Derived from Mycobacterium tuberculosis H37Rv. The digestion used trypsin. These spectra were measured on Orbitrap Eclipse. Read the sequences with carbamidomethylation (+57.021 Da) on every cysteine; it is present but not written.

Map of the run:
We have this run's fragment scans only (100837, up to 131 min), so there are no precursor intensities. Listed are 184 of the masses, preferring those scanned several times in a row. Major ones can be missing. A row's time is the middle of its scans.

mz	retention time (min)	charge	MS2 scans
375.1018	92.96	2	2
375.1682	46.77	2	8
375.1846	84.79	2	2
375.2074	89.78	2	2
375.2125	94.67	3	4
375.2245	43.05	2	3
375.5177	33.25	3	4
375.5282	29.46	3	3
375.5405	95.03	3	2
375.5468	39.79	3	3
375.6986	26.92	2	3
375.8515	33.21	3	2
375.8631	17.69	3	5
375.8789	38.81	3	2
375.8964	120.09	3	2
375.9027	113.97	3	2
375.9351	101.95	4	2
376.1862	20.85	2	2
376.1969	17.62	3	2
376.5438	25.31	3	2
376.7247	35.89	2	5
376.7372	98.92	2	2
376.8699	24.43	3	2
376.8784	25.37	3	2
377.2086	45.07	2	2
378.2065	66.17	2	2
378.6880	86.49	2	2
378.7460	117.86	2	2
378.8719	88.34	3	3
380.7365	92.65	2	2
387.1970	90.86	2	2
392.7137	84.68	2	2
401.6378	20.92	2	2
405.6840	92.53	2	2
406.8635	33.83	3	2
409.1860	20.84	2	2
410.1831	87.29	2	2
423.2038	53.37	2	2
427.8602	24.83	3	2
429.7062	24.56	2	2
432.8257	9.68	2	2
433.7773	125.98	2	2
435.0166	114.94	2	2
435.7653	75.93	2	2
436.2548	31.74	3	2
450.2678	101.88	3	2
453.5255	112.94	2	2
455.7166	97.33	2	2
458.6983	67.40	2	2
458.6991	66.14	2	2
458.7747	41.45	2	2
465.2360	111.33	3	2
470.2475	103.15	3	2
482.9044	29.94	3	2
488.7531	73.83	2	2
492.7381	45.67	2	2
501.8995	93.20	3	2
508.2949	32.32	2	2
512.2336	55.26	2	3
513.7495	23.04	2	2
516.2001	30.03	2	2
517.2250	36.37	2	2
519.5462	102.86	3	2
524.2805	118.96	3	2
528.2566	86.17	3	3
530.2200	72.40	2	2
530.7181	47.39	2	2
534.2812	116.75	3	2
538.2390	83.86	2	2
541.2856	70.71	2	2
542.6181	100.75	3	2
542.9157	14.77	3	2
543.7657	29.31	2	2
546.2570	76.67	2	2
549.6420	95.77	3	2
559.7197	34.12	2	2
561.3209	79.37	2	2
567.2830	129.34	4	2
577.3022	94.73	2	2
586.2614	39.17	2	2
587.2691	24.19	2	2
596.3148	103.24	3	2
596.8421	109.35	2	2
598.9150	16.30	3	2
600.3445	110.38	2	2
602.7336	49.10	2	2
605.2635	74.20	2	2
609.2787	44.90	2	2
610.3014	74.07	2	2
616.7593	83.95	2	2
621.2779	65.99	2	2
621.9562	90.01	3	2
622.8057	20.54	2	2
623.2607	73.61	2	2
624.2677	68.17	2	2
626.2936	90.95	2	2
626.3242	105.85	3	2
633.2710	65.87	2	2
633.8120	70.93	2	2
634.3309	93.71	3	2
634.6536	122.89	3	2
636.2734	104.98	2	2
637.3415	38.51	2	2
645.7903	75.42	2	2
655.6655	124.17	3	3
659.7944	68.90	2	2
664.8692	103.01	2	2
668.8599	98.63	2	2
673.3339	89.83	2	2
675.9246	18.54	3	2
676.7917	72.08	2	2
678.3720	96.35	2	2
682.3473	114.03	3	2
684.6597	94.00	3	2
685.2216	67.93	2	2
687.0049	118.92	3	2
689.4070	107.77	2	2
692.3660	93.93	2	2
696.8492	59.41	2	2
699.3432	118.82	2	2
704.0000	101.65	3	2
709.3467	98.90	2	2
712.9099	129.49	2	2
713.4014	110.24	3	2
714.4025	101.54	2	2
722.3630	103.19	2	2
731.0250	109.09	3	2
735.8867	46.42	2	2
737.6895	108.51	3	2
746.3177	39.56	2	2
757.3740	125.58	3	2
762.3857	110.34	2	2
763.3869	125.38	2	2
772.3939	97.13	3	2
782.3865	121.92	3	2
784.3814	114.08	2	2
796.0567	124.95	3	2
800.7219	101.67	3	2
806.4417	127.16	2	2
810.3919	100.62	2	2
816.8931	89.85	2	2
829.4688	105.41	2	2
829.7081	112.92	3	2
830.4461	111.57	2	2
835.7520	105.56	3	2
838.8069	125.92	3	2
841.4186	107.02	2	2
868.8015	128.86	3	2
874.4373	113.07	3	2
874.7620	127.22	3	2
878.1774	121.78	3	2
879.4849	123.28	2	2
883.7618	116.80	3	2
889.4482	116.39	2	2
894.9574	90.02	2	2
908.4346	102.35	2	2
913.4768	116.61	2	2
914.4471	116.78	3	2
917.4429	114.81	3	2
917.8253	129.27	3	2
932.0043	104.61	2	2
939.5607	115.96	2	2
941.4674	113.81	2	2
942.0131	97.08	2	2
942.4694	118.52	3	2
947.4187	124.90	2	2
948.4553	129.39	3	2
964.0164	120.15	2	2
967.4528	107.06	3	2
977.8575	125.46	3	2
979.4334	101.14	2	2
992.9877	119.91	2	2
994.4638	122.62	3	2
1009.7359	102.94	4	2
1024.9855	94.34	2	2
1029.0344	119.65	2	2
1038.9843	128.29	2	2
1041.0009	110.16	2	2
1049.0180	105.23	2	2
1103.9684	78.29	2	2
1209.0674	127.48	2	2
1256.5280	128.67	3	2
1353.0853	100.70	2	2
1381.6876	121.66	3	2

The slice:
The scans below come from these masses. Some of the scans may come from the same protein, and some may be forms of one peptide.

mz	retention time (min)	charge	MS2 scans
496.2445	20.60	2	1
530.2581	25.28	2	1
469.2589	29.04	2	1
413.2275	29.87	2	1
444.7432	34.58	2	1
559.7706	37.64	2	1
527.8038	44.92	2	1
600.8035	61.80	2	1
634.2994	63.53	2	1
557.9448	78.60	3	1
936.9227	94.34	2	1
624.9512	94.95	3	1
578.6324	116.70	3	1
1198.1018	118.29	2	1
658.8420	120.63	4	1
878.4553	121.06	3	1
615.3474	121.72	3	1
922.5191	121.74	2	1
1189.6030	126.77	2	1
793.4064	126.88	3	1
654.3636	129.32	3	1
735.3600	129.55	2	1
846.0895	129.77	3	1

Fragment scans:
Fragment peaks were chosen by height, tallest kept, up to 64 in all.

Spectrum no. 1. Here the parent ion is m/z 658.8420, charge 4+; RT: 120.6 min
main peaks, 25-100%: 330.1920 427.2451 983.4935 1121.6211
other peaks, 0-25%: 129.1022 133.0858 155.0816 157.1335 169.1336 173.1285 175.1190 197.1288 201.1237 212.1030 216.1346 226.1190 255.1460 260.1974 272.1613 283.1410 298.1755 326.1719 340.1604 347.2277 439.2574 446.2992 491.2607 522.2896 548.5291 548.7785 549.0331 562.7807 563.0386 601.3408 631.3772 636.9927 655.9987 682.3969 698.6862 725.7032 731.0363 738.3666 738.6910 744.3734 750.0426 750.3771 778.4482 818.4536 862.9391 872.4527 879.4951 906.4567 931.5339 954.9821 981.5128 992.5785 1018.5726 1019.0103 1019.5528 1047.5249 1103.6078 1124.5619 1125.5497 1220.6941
Identified fragments:
175.12	y1 +R
682.40	y6
981.51	y9 +PSD
491.26	y9++
862.94	y16++
906.46	y17++ +S
954.98	y18++ +P
636.99	y18+++
983.49	y19++ +G
656.00	y19+++
1019.01	y20++ +A
1047.52	y21++ +G
698.69	y21+++
731.04	y22+++ +P
1124.56	y23++ +G
750.04	y23+++
201.12	b2 +TV
272.16	b3 +A
173.13	a2
212.10	internal-GPG
226.12	internal-PGA
283.14	internal-GPGA
750.38	y23+++ M+1
Best match: TVAIGPGAGPSSTRPSSQPSDLHSGLR (very strong, 99%)
Source protein: Anti-sigma factor antagonist (Rv1904, O07728)

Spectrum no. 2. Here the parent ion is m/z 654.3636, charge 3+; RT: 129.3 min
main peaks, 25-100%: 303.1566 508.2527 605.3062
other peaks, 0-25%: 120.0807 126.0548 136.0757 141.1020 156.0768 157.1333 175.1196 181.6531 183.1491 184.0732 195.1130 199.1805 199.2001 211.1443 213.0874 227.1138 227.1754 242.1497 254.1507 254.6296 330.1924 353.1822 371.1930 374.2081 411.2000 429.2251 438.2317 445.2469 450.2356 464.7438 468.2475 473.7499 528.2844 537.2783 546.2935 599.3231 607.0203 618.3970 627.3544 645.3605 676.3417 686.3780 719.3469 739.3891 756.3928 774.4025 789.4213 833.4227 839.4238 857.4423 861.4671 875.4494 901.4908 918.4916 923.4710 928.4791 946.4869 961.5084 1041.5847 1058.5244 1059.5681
Identified fragments:
156.08	y1 +H
227.11	y2 +A
411.20	y4 +PS
508.25	y5 +P
254.63	y5++
605.31	y6 +P
303.16	y6++
676.34	y7 +A
789.42	y8 +L
961.51	y10 +TA
227.18	b2 +LI
199.18	a2
183.15	internal-IP-CO
195.11	internal-PP
211.14	internal-IP
353.18	internal-PPSA
374.21	internal-PLY
445.25	internal-PLYA
450.24	internal-PPPSA
546.29	internal-PLYAT
645.36	internal-PLYATV
136.08	immonium Y
Best match: LIPLYATVETALAPPPSAH (very strong, 99%)
Source protein: Anti-sigma factor antagonist (Rv1904, O07728)

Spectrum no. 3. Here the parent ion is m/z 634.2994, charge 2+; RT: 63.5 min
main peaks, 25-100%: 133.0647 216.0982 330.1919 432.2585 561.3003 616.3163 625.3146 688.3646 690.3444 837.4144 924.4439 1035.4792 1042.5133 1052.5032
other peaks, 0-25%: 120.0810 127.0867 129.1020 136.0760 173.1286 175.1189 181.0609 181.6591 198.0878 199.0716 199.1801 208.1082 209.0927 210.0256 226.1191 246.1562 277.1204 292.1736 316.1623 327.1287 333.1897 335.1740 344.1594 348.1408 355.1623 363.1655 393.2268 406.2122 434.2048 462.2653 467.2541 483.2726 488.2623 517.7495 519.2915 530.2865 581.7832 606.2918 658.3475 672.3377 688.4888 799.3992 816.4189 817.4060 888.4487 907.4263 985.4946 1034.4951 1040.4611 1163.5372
Identified fragments:
175.12	y1 +R
246.16	y2 +A
333.19	y3 +S
432.26	y4 +V
561.30	y5 +E
690.34	y6 +E
837.41	y7 +F
924.44	y8 +S
1052.50	y9 +Q
216.10	b2 +SQ
344.16	b3 +Q
672.34	y6-H2O
907.43	y8-NH3
1034.50	y9-H2O
1035.48	y9-NH3
517.75	y9-H2O++
1163.54	y10-NH3
581.78	y10-H2O++
198.09	b2-H2O
199.07	b2-NH3
327.13	b3-NH3
316.16	a3
277.12	internal-FE
363.17	internal-QSF
120.08	immonium F
Best match: SQQSFEEVSAR (very strong, 99%)
Source protein: Heparin-binding hemagglutinin (hbhA, P9WIP9)

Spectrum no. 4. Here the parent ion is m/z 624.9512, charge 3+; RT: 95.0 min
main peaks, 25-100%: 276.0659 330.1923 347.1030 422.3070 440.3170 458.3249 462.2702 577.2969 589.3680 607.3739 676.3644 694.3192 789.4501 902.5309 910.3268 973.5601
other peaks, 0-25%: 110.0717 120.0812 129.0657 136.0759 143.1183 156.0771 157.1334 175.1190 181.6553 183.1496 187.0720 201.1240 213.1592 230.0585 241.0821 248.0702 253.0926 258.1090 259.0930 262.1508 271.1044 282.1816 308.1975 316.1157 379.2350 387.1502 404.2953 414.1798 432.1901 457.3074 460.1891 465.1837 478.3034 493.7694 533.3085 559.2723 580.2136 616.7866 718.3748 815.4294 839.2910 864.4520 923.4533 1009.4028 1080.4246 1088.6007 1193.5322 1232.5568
Identified fragments:
156.08	y1 +H
271.10	y2 +D
465.18	y4 +GH
580.21	y5 +D
839.29	y8 +GSD
910.33	y9 +A
1009.40	y10 +V
1080.42	y11 +A
1193.53	y12 +L
694.32	y14++ +PP
129.07	b2 +AG
258.11	b3 +E
387.15	b4 +E
864.45	b9
253.09	y2-H2O
110.07	immonium H
Best match: AGEEVPPLAVAGSDDGHDH (very strong, 99%)
Source protein: Uncharacterized protein Rv0968 (Rv0968, P9WKL9)
Likely interfering peptide: CDALLVDTVSR (2+), giving y1 175.12, y2 262.15, b2 276.07, b3 347.10, b4 460.19, y4 462.27, y5 577.30, y6 676.36, y7 789.45, y8 902.53, y10 1088.60

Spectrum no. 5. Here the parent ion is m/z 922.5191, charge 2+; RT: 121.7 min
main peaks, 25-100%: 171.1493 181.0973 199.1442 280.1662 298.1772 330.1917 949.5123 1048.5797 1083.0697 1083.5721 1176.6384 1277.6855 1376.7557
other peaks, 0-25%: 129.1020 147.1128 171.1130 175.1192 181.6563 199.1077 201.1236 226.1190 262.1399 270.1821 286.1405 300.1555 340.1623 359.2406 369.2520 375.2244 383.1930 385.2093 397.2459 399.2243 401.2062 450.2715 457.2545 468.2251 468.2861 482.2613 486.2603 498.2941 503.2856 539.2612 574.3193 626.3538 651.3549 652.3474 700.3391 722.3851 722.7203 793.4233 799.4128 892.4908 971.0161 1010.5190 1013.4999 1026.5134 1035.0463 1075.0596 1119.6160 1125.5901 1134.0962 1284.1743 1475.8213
Identified fragments:
175.12	y1 +R
359.24	y3 +AL
722.39	y6 +AYE
793.42	y7 +A
892.49	y8 +V
949.51	y9 +G
1048.58	y10 +V
1119.62	y11 +A
1176.64	y12 +G
1277.69	y13 +T
1376.76	y14 +V
1475.82	y15 +V
171.11	b2 +AV
468.29	b5 +PTV
450.27	b5-H2O
280.17	internal-VPT-H2O
298.18	internal-VPT
397.25	internal-VPTV
Best match: AVPTVVTGAVGVAAYEALR (very strong, 99%)
Source protein: Uncharacterized protein Rv0968 (Rv0968, P9WKL9)
Likely interfering peptide: VVADLTPQNQALLNARDELQAQIDK (3+), giving y1 147.11, b2 199.14, y2 262.14, b3 270.18, y3 375.22, b4 385.21, b5 498.29, y4 503.29, y5 574.32

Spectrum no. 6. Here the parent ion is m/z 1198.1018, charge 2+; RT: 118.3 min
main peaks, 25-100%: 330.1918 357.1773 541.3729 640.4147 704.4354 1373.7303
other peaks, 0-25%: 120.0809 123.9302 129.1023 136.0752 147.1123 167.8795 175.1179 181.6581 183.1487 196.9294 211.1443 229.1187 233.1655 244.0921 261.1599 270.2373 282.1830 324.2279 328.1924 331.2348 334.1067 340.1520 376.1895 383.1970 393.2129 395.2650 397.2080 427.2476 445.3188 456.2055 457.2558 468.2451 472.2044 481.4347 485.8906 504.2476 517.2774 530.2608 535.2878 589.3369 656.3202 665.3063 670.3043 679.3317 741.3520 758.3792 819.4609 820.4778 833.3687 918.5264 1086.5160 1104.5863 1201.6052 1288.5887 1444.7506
Identified fragments:
147.11	y1 +K
331.23	y3 +LA
541.37	y5 +PL
704.44	y6 +Y
819.46	y7 +D
918.53	y8 +V
1104.59	y10 +AD
1373.73	y13 +PAT
1444.75	y14 +A
261.16	b2 +FL
376.19	b3 +D
504.25	b4 +Q
129.10	y1-H2O
233.17	a2
324.23	internal-PLL
334.11	internal-DAM[Oxidation]
357.18	internal-LDQ
395.27	internal-PLLA
456.21	internal-PATAD
472.20	internal-DQLD
120.08	immonium F
136.08	immonium Y
Best match: FLDQLDAM[Oxidation]APATADVDYPLLAK picked at isotope +1 (very strong, 99%)
Source protein: ATP synthase subunit b-delta (atpFH, P9WPV3)

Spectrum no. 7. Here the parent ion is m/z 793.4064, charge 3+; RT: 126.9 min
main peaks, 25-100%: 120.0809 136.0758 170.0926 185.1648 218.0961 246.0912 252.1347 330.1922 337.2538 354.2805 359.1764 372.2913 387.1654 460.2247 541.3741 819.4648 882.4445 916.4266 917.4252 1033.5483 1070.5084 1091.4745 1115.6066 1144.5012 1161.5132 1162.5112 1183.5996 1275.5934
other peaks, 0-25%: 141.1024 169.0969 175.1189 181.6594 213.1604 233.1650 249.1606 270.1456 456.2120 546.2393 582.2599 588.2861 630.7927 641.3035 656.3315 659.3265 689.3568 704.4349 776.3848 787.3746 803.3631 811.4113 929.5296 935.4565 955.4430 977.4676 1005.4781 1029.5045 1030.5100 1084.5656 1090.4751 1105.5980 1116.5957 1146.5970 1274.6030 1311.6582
Identified fragments:
541.37	y5
704.43	y6 +Y
819.46	y7 +D
1033.55	y9 +DV
1005.48	b9
1274.60	b12 +PAT
916.43	b8-H2O
917.43	b8-NH3
233.17	a2
120.08	immonium F
136.08	immonium Y
Best match: FLDQLDAMAPATADVDYPLLAK (strong, 90%)
Source protein: ATP synthase subunit b-delta (atpFH, P9WPV3)
Likely interfering peptide: YLGAIGMAAVEAHER (2+), giving y1 175.12, y5 641.30, y7 811.41, y8 882.44, y10 1070.51, y11 1183.60, y13 1311.66

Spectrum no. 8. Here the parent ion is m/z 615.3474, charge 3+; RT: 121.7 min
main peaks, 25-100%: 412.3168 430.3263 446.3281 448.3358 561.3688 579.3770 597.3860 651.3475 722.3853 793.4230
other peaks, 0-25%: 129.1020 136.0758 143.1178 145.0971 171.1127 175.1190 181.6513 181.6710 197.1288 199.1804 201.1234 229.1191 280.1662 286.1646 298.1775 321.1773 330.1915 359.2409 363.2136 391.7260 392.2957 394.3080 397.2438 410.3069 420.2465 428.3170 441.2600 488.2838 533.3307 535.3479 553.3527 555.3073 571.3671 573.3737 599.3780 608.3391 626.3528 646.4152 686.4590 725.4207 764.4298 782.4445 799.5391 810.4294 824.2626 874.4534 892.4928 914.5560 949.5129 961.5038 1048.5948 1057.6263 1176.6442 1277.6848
The same neutral mass as scan 5, at another charge and at about the same time. Recurring here: that scan's y1, y3, y6, y7, y8, y9, y12 and y13.
Identified fragments:
175.12	y1 +R
359.24	y3 +AL
488.28	y4 +E
651.35	y5 +Y
722.39	y6 +A
793.42	y7 +A
892.49	y8 +V
949.51	y9 +G
1176.64	y12 +GAV
1277.68	y13 +T
171.11	b2 +AV
725.42	b8
143.12	a2
280.17	internal-VPT-H2O
298.18	internal-VPT
397.24	internal-VPTV
136.08	immonium Y
Best match: AVPTVVTGAVGVAAYEALR (very strong, 99%)
Source protein: Uncharacterized protein Rv0968 (Rv0968, P9WKL9)

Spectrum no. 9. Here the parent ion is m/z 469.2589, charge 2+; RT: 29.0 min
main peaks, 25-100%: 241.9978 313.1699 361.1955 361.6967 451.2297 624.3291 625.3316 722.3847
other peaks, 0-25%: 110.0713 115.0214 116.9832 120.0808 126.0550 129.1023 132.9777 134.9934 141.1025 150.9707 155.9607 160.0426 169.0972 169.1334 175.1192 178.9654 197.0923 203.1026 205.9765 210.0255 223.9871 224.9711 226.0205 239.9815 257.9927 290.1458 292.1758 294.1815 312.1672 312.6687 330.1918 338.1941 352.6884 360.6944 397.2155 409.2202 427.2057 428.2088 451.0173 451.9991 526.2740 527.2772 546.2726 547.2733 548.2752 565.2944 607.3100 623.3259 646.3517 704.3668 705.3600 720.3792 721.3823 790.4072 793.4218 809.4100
Identified fragments:
175.12	y1 +R
646.35	y5
809.41	y6 +Y
Best match: KYELQTR (strong, 90%)
Source protein: histidine kinase (Rv3365c, Q93IG6)

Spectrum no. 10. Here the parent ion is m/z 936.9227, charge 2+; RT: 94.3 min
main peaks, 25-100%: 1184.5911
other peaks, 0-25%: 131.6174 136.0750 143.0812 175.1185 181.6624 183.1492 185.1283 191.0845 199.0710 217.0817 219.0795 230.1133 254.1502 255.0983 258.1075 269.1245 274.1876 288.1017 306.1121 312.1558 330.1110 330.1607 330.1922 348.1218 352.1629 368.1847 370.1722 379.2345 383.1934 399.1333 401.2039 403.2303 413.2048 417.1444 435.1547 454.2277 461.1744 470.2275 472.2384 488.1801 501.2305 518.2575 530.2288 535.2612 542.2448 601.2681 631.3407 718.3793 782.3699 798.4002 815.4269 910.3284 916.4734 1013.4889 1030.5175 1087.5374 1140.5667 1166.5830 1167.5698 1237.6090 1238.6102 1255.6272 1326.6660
Identified fragments:
910.33	y9
258.11	b3 +AGE
230.11	a3
Best match: AGEEVPPLAVAGSDDGHDH (weak, 60%)
Source protein: Uncharacterized protein Rv0968 (Rv0968, P9WKL9), if the peptide is right
Likely interfering peptide: SMSELAAPGNTPSLDEVR (2+), giving y1 175.12, b2 219.08, y2 274.19, b3 306.11, y3 403.23, b4 435.15, y4 518.26, y5 631.34, y7 815.43, y8 916.47, y9 1030.52, y10 1087.54, y11 1184.59, y12 1255.63, y13 1326.67

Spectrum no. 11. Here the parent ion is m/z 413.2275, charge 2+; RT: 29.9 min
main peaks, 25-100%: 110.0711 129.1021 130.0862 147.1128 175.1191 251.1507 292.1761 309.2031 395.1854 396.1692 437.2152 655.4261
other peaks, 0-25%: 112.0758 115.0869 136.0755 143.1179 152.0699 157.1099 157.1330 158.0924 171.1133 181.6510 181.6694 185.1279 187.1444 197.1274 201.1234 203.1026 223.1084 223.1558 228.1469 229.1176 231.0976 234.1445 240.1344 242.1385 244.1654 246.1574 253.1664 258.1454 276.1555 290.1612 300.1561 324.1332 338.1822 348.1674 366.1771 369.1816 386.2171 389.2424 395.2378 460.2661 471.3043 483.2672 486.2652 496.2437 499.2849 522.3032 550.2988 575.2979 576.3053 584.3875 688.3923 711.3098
Identified fragments:
147.11	y1 +K
276.16	y2 +E
389.24	y3 +L
575.30	y5 +DA
688.39	y6 +L
251.15	b2 +HL
366.18	b3 +D
437.22	b4 +A
550.30	b5 +L
129.10	y1-H2O
130.09	y1-NH3
258.15	y2-H2O
348.17	b3-H2O
223.16	a2
338.18	a3
522.30	a5
300.16	internal-LDA
110.07	immonium H
Best match: HLDALEK (very strong, 99%)
Source protein: Probable short-chain type dehydrogenase/reductase (Rv1928c, P95286)

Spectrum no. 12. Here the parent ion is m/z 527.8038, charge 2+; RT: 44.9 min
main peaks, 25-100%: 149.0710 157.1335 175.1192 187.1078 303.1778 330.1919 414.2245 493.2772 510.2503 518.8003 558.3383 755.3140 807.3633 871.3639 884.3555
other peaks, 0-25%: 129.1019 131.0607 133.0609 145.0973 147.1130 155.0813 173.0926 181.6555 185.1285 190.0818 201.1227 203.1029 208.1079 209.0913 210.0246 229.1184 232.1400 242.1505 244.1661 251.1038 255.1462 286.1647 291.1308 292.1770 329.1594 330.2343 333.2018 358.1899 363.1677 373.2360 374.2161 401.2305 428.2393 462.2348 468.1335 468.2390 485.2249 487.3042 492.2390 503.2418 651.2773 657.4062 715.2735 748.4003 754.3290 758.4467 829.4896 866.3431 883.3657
Identified fragments:
175.12	y1 +R
232.14	y2 +G
303.18	y3 +A
374.22	y4 +A
487.30	y5 +I
558.34	y6 +A
657.41	y7 +V
758.45	y8 +T
829.49	y9 +A
208.11	b2-H2O
209.09	b2-NH3
518.80	p-H2O++
Best match: QPATVAIAAGR (very strong, 99%)
Source protein: Hydrogenobyrinate a,c-diamide synthase (cobB_2, A0A655JA78)

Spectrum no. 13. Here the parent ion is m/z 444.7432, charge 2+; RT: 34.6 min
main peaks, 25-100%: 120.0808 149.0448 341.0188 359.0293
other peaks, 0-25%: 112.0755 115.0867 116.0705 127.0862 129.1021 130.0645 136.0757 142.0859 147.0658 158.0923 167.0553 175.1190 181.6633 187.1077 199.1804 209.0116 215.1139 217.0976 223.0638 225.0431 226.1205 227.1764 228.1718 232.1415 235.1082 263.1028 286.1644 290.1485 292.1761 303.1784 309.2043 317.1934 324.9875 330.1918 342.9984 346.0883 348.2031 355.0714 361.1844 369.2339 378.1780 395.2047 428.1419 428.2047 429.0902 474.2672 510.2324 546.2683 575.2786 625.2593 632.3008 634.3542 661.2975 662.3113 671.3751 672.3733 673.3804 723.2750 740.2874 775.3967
Identified fragments:
175.12	y1 +R
317.19	y3 +AA
575.28	y5 +EE
662.31	y6 +S
775.40	y7 +L
227.18	b2 +LL
158.09	y1-NH3
199.18	a2
Best match: LLSEEAAR (strong, 90%)
Source protein: Ribonuclease VapC11 (vapC11, P9WFA5)
Likely interfering peptide: FDDDYGR (2+), giving y2 232.14, b2 263.10, y3 395.20, y4 510.23, y5 625.26, y6 740.29

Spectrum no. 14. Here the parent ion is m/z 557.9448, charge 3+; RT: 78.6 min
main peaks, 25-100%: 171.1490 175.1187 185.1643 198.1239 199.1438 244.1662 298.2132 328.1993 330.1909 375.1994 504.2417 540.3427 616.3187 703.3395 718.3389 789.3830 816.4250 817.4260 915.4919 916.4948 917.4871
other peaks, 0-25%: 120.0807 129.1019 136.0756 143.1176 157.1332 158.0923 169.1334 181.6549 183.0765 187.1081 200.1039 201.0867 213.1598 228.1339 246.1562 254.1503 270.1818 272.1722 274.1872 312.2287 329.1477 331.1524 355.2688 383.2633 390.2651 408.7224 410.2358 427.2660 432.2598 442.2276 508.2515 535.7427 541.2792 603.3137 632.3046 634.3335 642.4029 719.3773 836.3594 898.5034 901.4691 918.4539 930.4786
Identified fragments:
175.12	y1 +R
375.20	y3 +AE
504.24	y4 +E
603.31	y5 +V
718.34	y6 +D
789.38	y7 +A
442.23	b4
158.09	y1-NH3
157.13	a2
Best match: IAEQLEAQADVEAER (very strong, 99%)
Source protein: ATP synthase subunit b-delta (atpFH, P9WPV3)
Likely interfering peptide: VVVLAQEEAR (2+), giving b2 199.14, y2 246.16, b3 298.21, y5 632.30, y6 703.34, y7 816.43, y8 915.49

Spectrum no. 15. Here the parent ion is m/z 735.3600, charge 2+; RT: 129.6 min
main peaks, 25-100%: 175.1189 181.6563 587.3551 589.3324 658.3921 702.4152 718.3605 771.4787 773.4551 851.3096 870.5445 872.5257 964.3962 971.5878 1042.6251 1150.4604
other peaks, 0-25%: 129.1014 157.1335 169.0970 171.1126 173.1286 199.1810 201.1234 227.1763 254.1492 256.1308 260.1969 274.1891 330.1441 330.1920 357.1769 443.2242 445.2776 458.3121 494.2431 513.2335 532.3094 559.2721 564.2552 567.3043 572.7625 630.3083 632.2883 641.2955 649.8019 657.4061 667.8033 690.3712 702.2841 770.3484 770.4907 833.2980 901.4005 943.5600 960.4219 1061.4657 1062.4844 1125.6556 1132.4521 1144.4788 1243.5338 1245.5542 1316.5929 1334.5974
Identified fragments:
175.12	y1 +R
494.24	y4 +TMS
770.35	y6 +FE
901.40	y7 +M
1144.48	y9 +NE
1243.53	y10 +V
227.18	b2 +LL
199.18	a2
Best match: LLVNEMFETMSR (strong, 90%)
Source protein: histidine kinase (Rv3365c, Q93IG6)
Likely interfering peptide: SGETEDTMIADLAVAIGSGQIK (3+), giving y2 260.20, y4 445.28, y5 532.31, y6 589.33, y7 702.42, y8 773.46, b8 851.31, y9 872.53, y10 943.56, b9 964.40, b11 1150.46

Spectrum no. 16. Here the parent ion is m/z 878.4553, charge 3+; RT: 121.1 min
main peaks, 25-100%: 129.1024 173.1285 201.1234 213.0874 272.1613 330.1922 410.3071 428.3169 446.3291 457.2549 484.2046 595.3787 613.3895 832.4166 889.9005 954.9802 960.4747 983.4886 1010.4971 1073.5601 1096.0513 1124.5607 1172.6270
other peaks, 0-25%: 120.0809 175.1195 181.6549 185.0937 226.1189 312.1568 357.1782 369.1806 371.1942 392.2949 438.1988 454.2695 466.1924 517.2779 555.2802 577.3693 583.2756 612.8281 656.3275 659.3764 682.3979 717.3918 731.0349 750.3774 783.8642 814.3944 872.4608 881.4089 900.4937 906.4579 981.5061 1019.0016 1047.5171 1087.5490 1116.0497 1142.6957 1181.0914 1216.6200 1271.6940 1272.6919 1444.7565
Identified fragments:
175.12	y1 +R
682.40	y6
981.51	y9 +PSD
555.28	y10++ +Q
906.46	y17++
954.98	y18++ +P
983.49	y19++ +G
1019.00	y20++ +A
1047.52	y21++ +G
1096.05	y22++ +P
1124.56	y23++ +G
1181.09	y24++ +I
1216.62	y25++ +A
201.12	b2 +TV
272.16	b3 +A
1010.50	y20-NH3++
1087.55	y22-NH3++
1116.05	y23-NH3++
173.13	a2
872.46	p-NH3+++
226.12	internal-PGA
Best match: TVAIGPGAGPSSTRPSSQPSDLHSGLR picked at isotope +1 (very strong, 99%)
Source protein: Anti-sigma factor antagonist (Rv1904, O07728)

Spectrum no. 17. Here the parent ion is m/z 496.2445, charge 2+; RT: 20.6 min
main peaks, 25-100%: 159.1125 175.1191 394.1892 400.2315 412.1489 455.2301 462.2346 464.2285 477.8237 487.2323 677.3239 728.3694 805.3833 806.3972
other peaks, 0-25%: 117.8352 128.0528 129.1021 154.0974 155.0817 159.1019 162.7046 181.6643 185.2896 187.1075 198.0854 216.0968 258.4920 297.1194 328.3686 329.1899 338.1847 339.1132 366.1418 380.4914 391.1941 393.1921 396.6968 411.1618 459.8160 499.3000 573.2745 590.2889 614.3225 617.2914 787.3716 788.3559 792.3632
Identified fragments:
175.12	y1 +R
391.19	y3 +TD
462.23	y4 +A
590.29	y5 +Q
677.32	y6 +S
805.38	y7 +Q
187.11	b2 +SV
787.37	y7-H2O
788.36	y7-NH3
394.19	y7-H2O++
159.11	a2
487.23	p-H2O++
198.09	internal-QS-H2O
216.10	internal-QS
Best match: SVQSQATDR (very strong, 99%)
Source protein: histidine kinase (Rv3365c, Q93IG6)

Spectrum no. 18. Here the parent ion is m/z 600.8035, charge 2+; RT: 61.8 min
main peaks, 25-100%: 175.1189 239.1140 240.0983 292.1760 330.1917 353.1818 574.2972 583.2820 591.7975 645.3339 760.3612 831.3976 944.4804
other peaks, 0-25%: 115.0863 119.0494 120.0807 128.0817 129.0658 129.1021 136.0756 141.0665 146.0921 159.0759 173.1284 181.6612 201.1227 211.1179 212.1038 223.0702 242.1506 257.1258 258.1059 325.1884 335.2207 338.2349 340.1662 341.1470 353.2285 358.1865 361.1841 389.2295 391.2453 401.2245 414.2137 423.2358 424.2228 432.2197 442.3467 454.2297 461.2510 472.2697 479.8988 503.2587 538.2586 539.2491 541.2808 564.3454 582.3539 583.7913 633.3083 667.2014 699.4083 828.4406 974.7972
Identified fragments:
175.12	y1 +R
361.18	y3 +AD
432.22	y4 +A
503.26	y5 +A
574.30	y6 +A
645.33	y7 +A
760.36	y8 +D
831.40	y9 +A
944.48	y10 +L
257.13	b2 +QQ
414.21	y4-H2O
239.11	b2-H2O
240.10	b2-NH3
353.18	b3-NH3
423.24	b4-H2O
424.22	b4-NH3
538.26	b5-H2O
539.25	b5-NH3
591.80	p-H2O++
242.15	internal-QL
Best match: QQLADAAAAADR (very strong, 99%)
Source protein: ATP synthase subunit b-delta (atpFH, P9WPV3)

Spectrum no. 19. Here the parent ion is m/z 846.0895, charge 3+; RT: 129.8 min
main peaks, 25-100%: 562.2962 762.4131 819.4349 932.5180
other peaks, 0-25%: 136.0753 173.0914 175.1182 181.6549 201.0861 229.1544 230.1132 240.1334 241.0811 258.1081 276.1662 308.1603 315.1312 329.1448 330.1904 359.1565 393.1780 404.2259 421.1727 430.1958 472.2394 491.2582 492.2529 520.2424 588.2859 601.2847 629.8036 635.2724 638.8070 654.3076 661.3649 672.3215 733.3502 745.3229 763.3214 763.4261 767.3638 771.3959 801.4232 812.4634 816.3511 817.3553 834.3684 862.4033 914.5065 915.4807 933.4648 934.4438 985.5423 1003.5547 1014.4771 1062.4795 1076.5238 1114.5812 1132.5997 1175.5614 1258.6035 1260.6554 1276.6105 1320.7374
Identified fragments:
175.12	y1 +R
276.17	y2 +T
404.23	y3 +Q
491.26	y4 +S
562.30	y5 +A
661.36	y6 +V
762.41	y7 +T
819.43	y8 +G
932.52	y9 +L
1003.55	y10 +A
1132.60	y11 +E
1260.66	y12 +Q
201.09	b2 +AE
258.11	b3 +G
421.17	b4 +Y
520.24	b5 +V
635.27	b6 +D
763.32	b7 +Q
834.37	b8 +A
1062.48	b10 +VE
1175.56	b11 +L
1276.61	b12 +T
801.42	y8-H2O
914.51	y9-H2O
985.54	y10-H2O
1114.58	y11-H2O
745.32	b7-H2O
816.35	b8-H2O
1258.60	b12-H2O
173.09	a2
230.11	a3
393.18	a4
315.13	internal-DQA
329.14	internal-QEA
359.16	internal-TQE
430.20	internal-TQEA
472.24	internal-ELTQ
136.08	immonium Y
Best match: AEGYVDQAVELTQEALGTVASQTR (very strong, 99%)
Source protein: Heparin-binding hemagglutinin (hbhA, P9WIP9)

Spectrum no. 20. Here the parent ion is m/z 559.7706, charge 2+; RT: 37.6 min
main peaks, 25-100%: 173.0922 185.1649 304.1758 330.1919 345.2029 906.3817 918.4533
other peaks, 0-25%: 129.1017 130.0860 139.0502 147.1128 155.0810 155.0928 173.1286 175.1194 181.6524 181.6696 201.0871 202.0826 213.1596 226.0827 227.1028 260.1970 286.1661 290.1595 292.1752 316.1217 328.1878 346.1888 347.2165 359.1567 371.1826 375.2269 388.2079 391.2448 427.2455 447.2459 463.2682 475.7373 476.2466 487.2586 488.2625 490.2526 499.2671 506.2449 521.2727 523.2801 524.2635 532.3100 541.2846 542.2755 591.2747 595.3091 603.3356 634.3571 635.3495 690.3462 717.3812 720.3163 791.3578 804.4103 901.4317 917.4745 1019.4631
Identified fragments:
147.11	y1 +K
260.20	y2 +I
375.23	y3 +D
490.25	y4 +D
603.34	y5 +I
717.38	y6 +N
804.41	y7 +S
918.45	y8 +N
201.09	b2 +AE
129.10	y1-H2O
130.09	y1-NH3
901.43	y8-NH3
173.09	a2
Best match: AENSNIDDIK (very strong, 99%)
Source protein: Heparin-binding hemagglutinin (hbhA, P9WIP9)

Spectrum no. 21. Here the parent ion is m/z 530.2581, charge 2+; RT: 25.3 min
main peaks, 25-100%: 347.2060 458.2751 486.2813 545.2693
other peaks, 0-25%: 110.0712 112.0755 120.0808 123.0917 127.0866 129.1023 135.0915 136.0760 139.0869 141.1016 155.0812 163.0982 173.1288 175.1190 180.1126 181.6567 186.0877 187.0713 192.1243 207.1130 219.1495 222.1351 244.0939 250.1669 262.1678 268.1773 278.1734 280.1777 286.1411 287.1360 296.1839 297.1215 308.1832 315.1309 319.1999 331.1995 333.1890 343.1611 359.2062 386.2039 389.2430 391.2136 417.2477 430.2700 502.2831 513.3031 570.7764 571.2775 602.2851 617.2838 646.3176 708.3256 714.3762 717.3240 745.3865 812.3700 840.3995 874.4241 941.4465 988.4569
Identified fragments:
175.12	y1 +R
333.19	y3 +SA
545.27	y5 +PD
646.32	y6 +T
745.39	y7 +V
874.42	y8 +E
186.09	b3 +AGG
315.13	b4 +E
297.12	b4-H2O
287.14	a4
Best match: AGGEVTPDSAR (very strong, 99%)
Source protein: histidine kinase (Rv3365c, Q93IG6)

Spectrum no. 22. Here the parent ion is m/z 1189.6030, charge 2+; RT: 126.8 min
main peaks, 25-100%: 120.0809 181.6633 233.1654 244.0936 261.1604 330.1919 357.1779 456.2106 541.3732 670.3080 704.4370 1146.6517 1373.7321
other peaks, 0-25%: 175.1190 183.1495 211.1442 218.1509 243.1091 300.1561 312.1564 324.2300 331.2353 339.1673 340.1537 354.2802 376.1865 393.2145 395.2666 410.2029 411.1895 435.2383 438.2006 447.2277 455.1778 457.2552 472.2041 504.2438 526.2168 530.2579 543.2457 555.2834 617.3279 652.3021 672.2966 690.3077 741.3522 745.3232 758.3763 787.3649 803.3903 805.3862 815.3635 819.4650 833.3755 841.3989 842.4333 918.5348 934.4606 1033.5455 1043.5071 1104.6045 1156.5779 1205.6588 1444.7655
Same neutral mass as scan 7, at another charge and at about the same time. The peaks in common include scan 7's y5, y6, y7 and y9.
Identified fragments:
218.15	y2 +AK
331.24	y3 +L
541.37	y5 +PL
704.44	y6 +Y
819.47	y7 +D
918.53	y8 +V
1033.55	y9 +D
1104.60	y10 +A
1205.66	y11 +T
1373.73	y13 +PA
1444.77	y14 +A
261.16	b2 +FL
376.19	b3 +D
504.24	b4 +Q
617.33	b5 +L
803.39	b7 +DA
233.17	a2
300.16	internal-LDA
324.23	internal-PLL
357.18	internal-LDQ
395.27	internal-PLLA
456.21	internal-PATAD
472.20	internal-DQLD
555.28	internal-PATADV
120.08	immonium F
Best match: FLDQLDAMAPATADVDYPLLAK (very strong, 99%)
Source protein: ATP synthase subunit b-delta (atpFH, P9WPV3)

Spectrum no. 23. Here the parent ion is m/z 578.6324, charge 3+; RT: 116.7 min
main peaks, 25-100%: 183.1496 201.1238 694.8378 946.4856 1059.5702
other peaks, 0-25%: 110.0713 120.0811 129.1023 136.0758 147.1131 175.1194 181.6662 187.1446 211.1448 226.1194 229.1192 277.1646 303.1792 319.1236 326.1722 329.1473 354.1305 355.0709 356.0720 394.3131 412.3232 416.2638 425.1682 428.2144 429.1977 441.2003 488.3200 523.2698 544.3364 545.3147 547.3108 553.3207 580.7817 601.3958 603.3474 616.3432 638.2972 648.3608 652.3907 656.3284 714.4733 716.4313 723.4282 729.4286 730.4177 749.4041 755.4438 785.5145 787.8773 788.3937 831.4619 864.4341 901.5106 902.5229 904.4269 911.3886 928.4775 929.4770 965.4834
Identified fragments:
147.11	y1 +K
547.31	y5
648.36	y6 +T
749.40	y7 +T
864.43	y8 +D
965.48	y9 +T
229.12	b2 +DI
429.20	b4 +AE
656.33	b6 +QV
129.10	y1-H2O
201.12	a2
Best match: DIAEQVITDTTEAVTK (strong, 90%)
Source protein: histidine kinase (Rv3365c, Q93IG6)

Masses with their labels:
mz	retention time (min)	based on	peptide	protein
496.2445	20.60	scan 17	SVQSQATDR	histidine kinase (Q93IG6)
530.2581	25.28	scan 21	AGGEVTPDSAR	histidine kinase (Q93IG6)
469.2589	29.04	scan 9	KYELQTR	histidine kinase (Q93IG6)
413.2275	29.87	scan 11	HLDALEK	Probable short-chain type dehydrogenase/reductase (P95286)
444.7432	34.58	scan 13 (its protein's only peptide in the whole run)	LLSEEAAR	vapC11 (rests on one peptide)
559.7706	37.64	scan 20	AENSNIDDIK	hbhA
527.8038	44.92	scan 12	QPATVAIAAGR	Hydrogenobyrinate a,c-diamide synthase (A0A655JA78)
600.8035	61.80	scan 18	QQLADAAAAADR	atpFH
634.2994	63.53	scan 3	SQQSFEEVSAR	hbhA
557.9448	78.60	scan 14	IAEQLEAQADVEAER	atpFH
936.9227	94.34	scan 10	AGEEVPPLAVAGSDDGHDH (uncertain)	Rv0968, if the peptide is right
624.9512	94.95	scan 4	AGEEVPPLAVAGSDDGHDH	Rv0968
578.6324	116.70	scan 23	DIAEQVITDTTEAVTK	histidine kinase (Q93IG6)
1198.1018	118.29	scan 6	FLDQLDAM[Oxidation]APATADVDYPLLAK picked at isotope +1	atpFH
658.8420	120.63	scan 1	TVAIGPGAGPSSTRPSSQPSDLHSGLR	Anti-sigma factor antagonist (O07728)
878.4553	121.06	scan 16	TVAIGPGAGPSSTRPSSQPSDLHSGLR picked at isotope +1	Anti-sigma factor antagonist (O07728)
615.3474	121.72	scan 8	AVPTVVTGAVGVAAYEALR	Rv0968
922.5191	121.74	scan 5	AVPTVVTGAVGVAAYEALR	Rv0968
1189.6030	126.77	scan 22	FLDQLDAMAPATADVDYPLLAK	atpFH
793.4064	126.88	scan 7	FLDQLDAMAPATADVDYPLLAK	atpFH
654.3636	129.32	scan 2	LIPLYATVETALAPPPSAH	Anti-sigma factor antagonist (O07728)
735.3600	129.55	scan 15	LLVNEMFETMSR	histidine kinase (Q93IG6)
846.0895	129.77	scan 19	AEGYVDQAVELTQEALGTVASQTR	hbhA

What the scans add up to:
- Scans 1, 2 and 16: 2 peptides of Anti-sigma factor antagonist (Rv1904, O07728). These scans cover residues 3-29 and 125-143 of its 143 residues.
- Scans 3, 19 and 20: 3 peptides of Heparin-binding hemagglutinin (hbhA, P9WIP9). These scans cover residues 2-11 and 111-145 of its 199 residues.
- Scans 4, 5 and 8: 2 peptides of Uncharacterized protein Rv0968 (Rv0968, P9WKL9). These scans cover residues 10-28 and 80-98 of its 98 residues. Scan 10 may belong here too.
- Scans 6, 7, 14, 18 and 22: 3 peptides of ATP synthase subunit b-delta (atpFH, P9WPV3). These scans cover residues 39-50, 83-97 and 150-171 of its 446 residues.
- Scans 9, 15, 17, 21 and 23: 5 peptides of histidine kinase (Rv3365c, Q93IG6). These scans cover residues 120-126, 290-314, 414-425 and 582-592 of its 876 residues.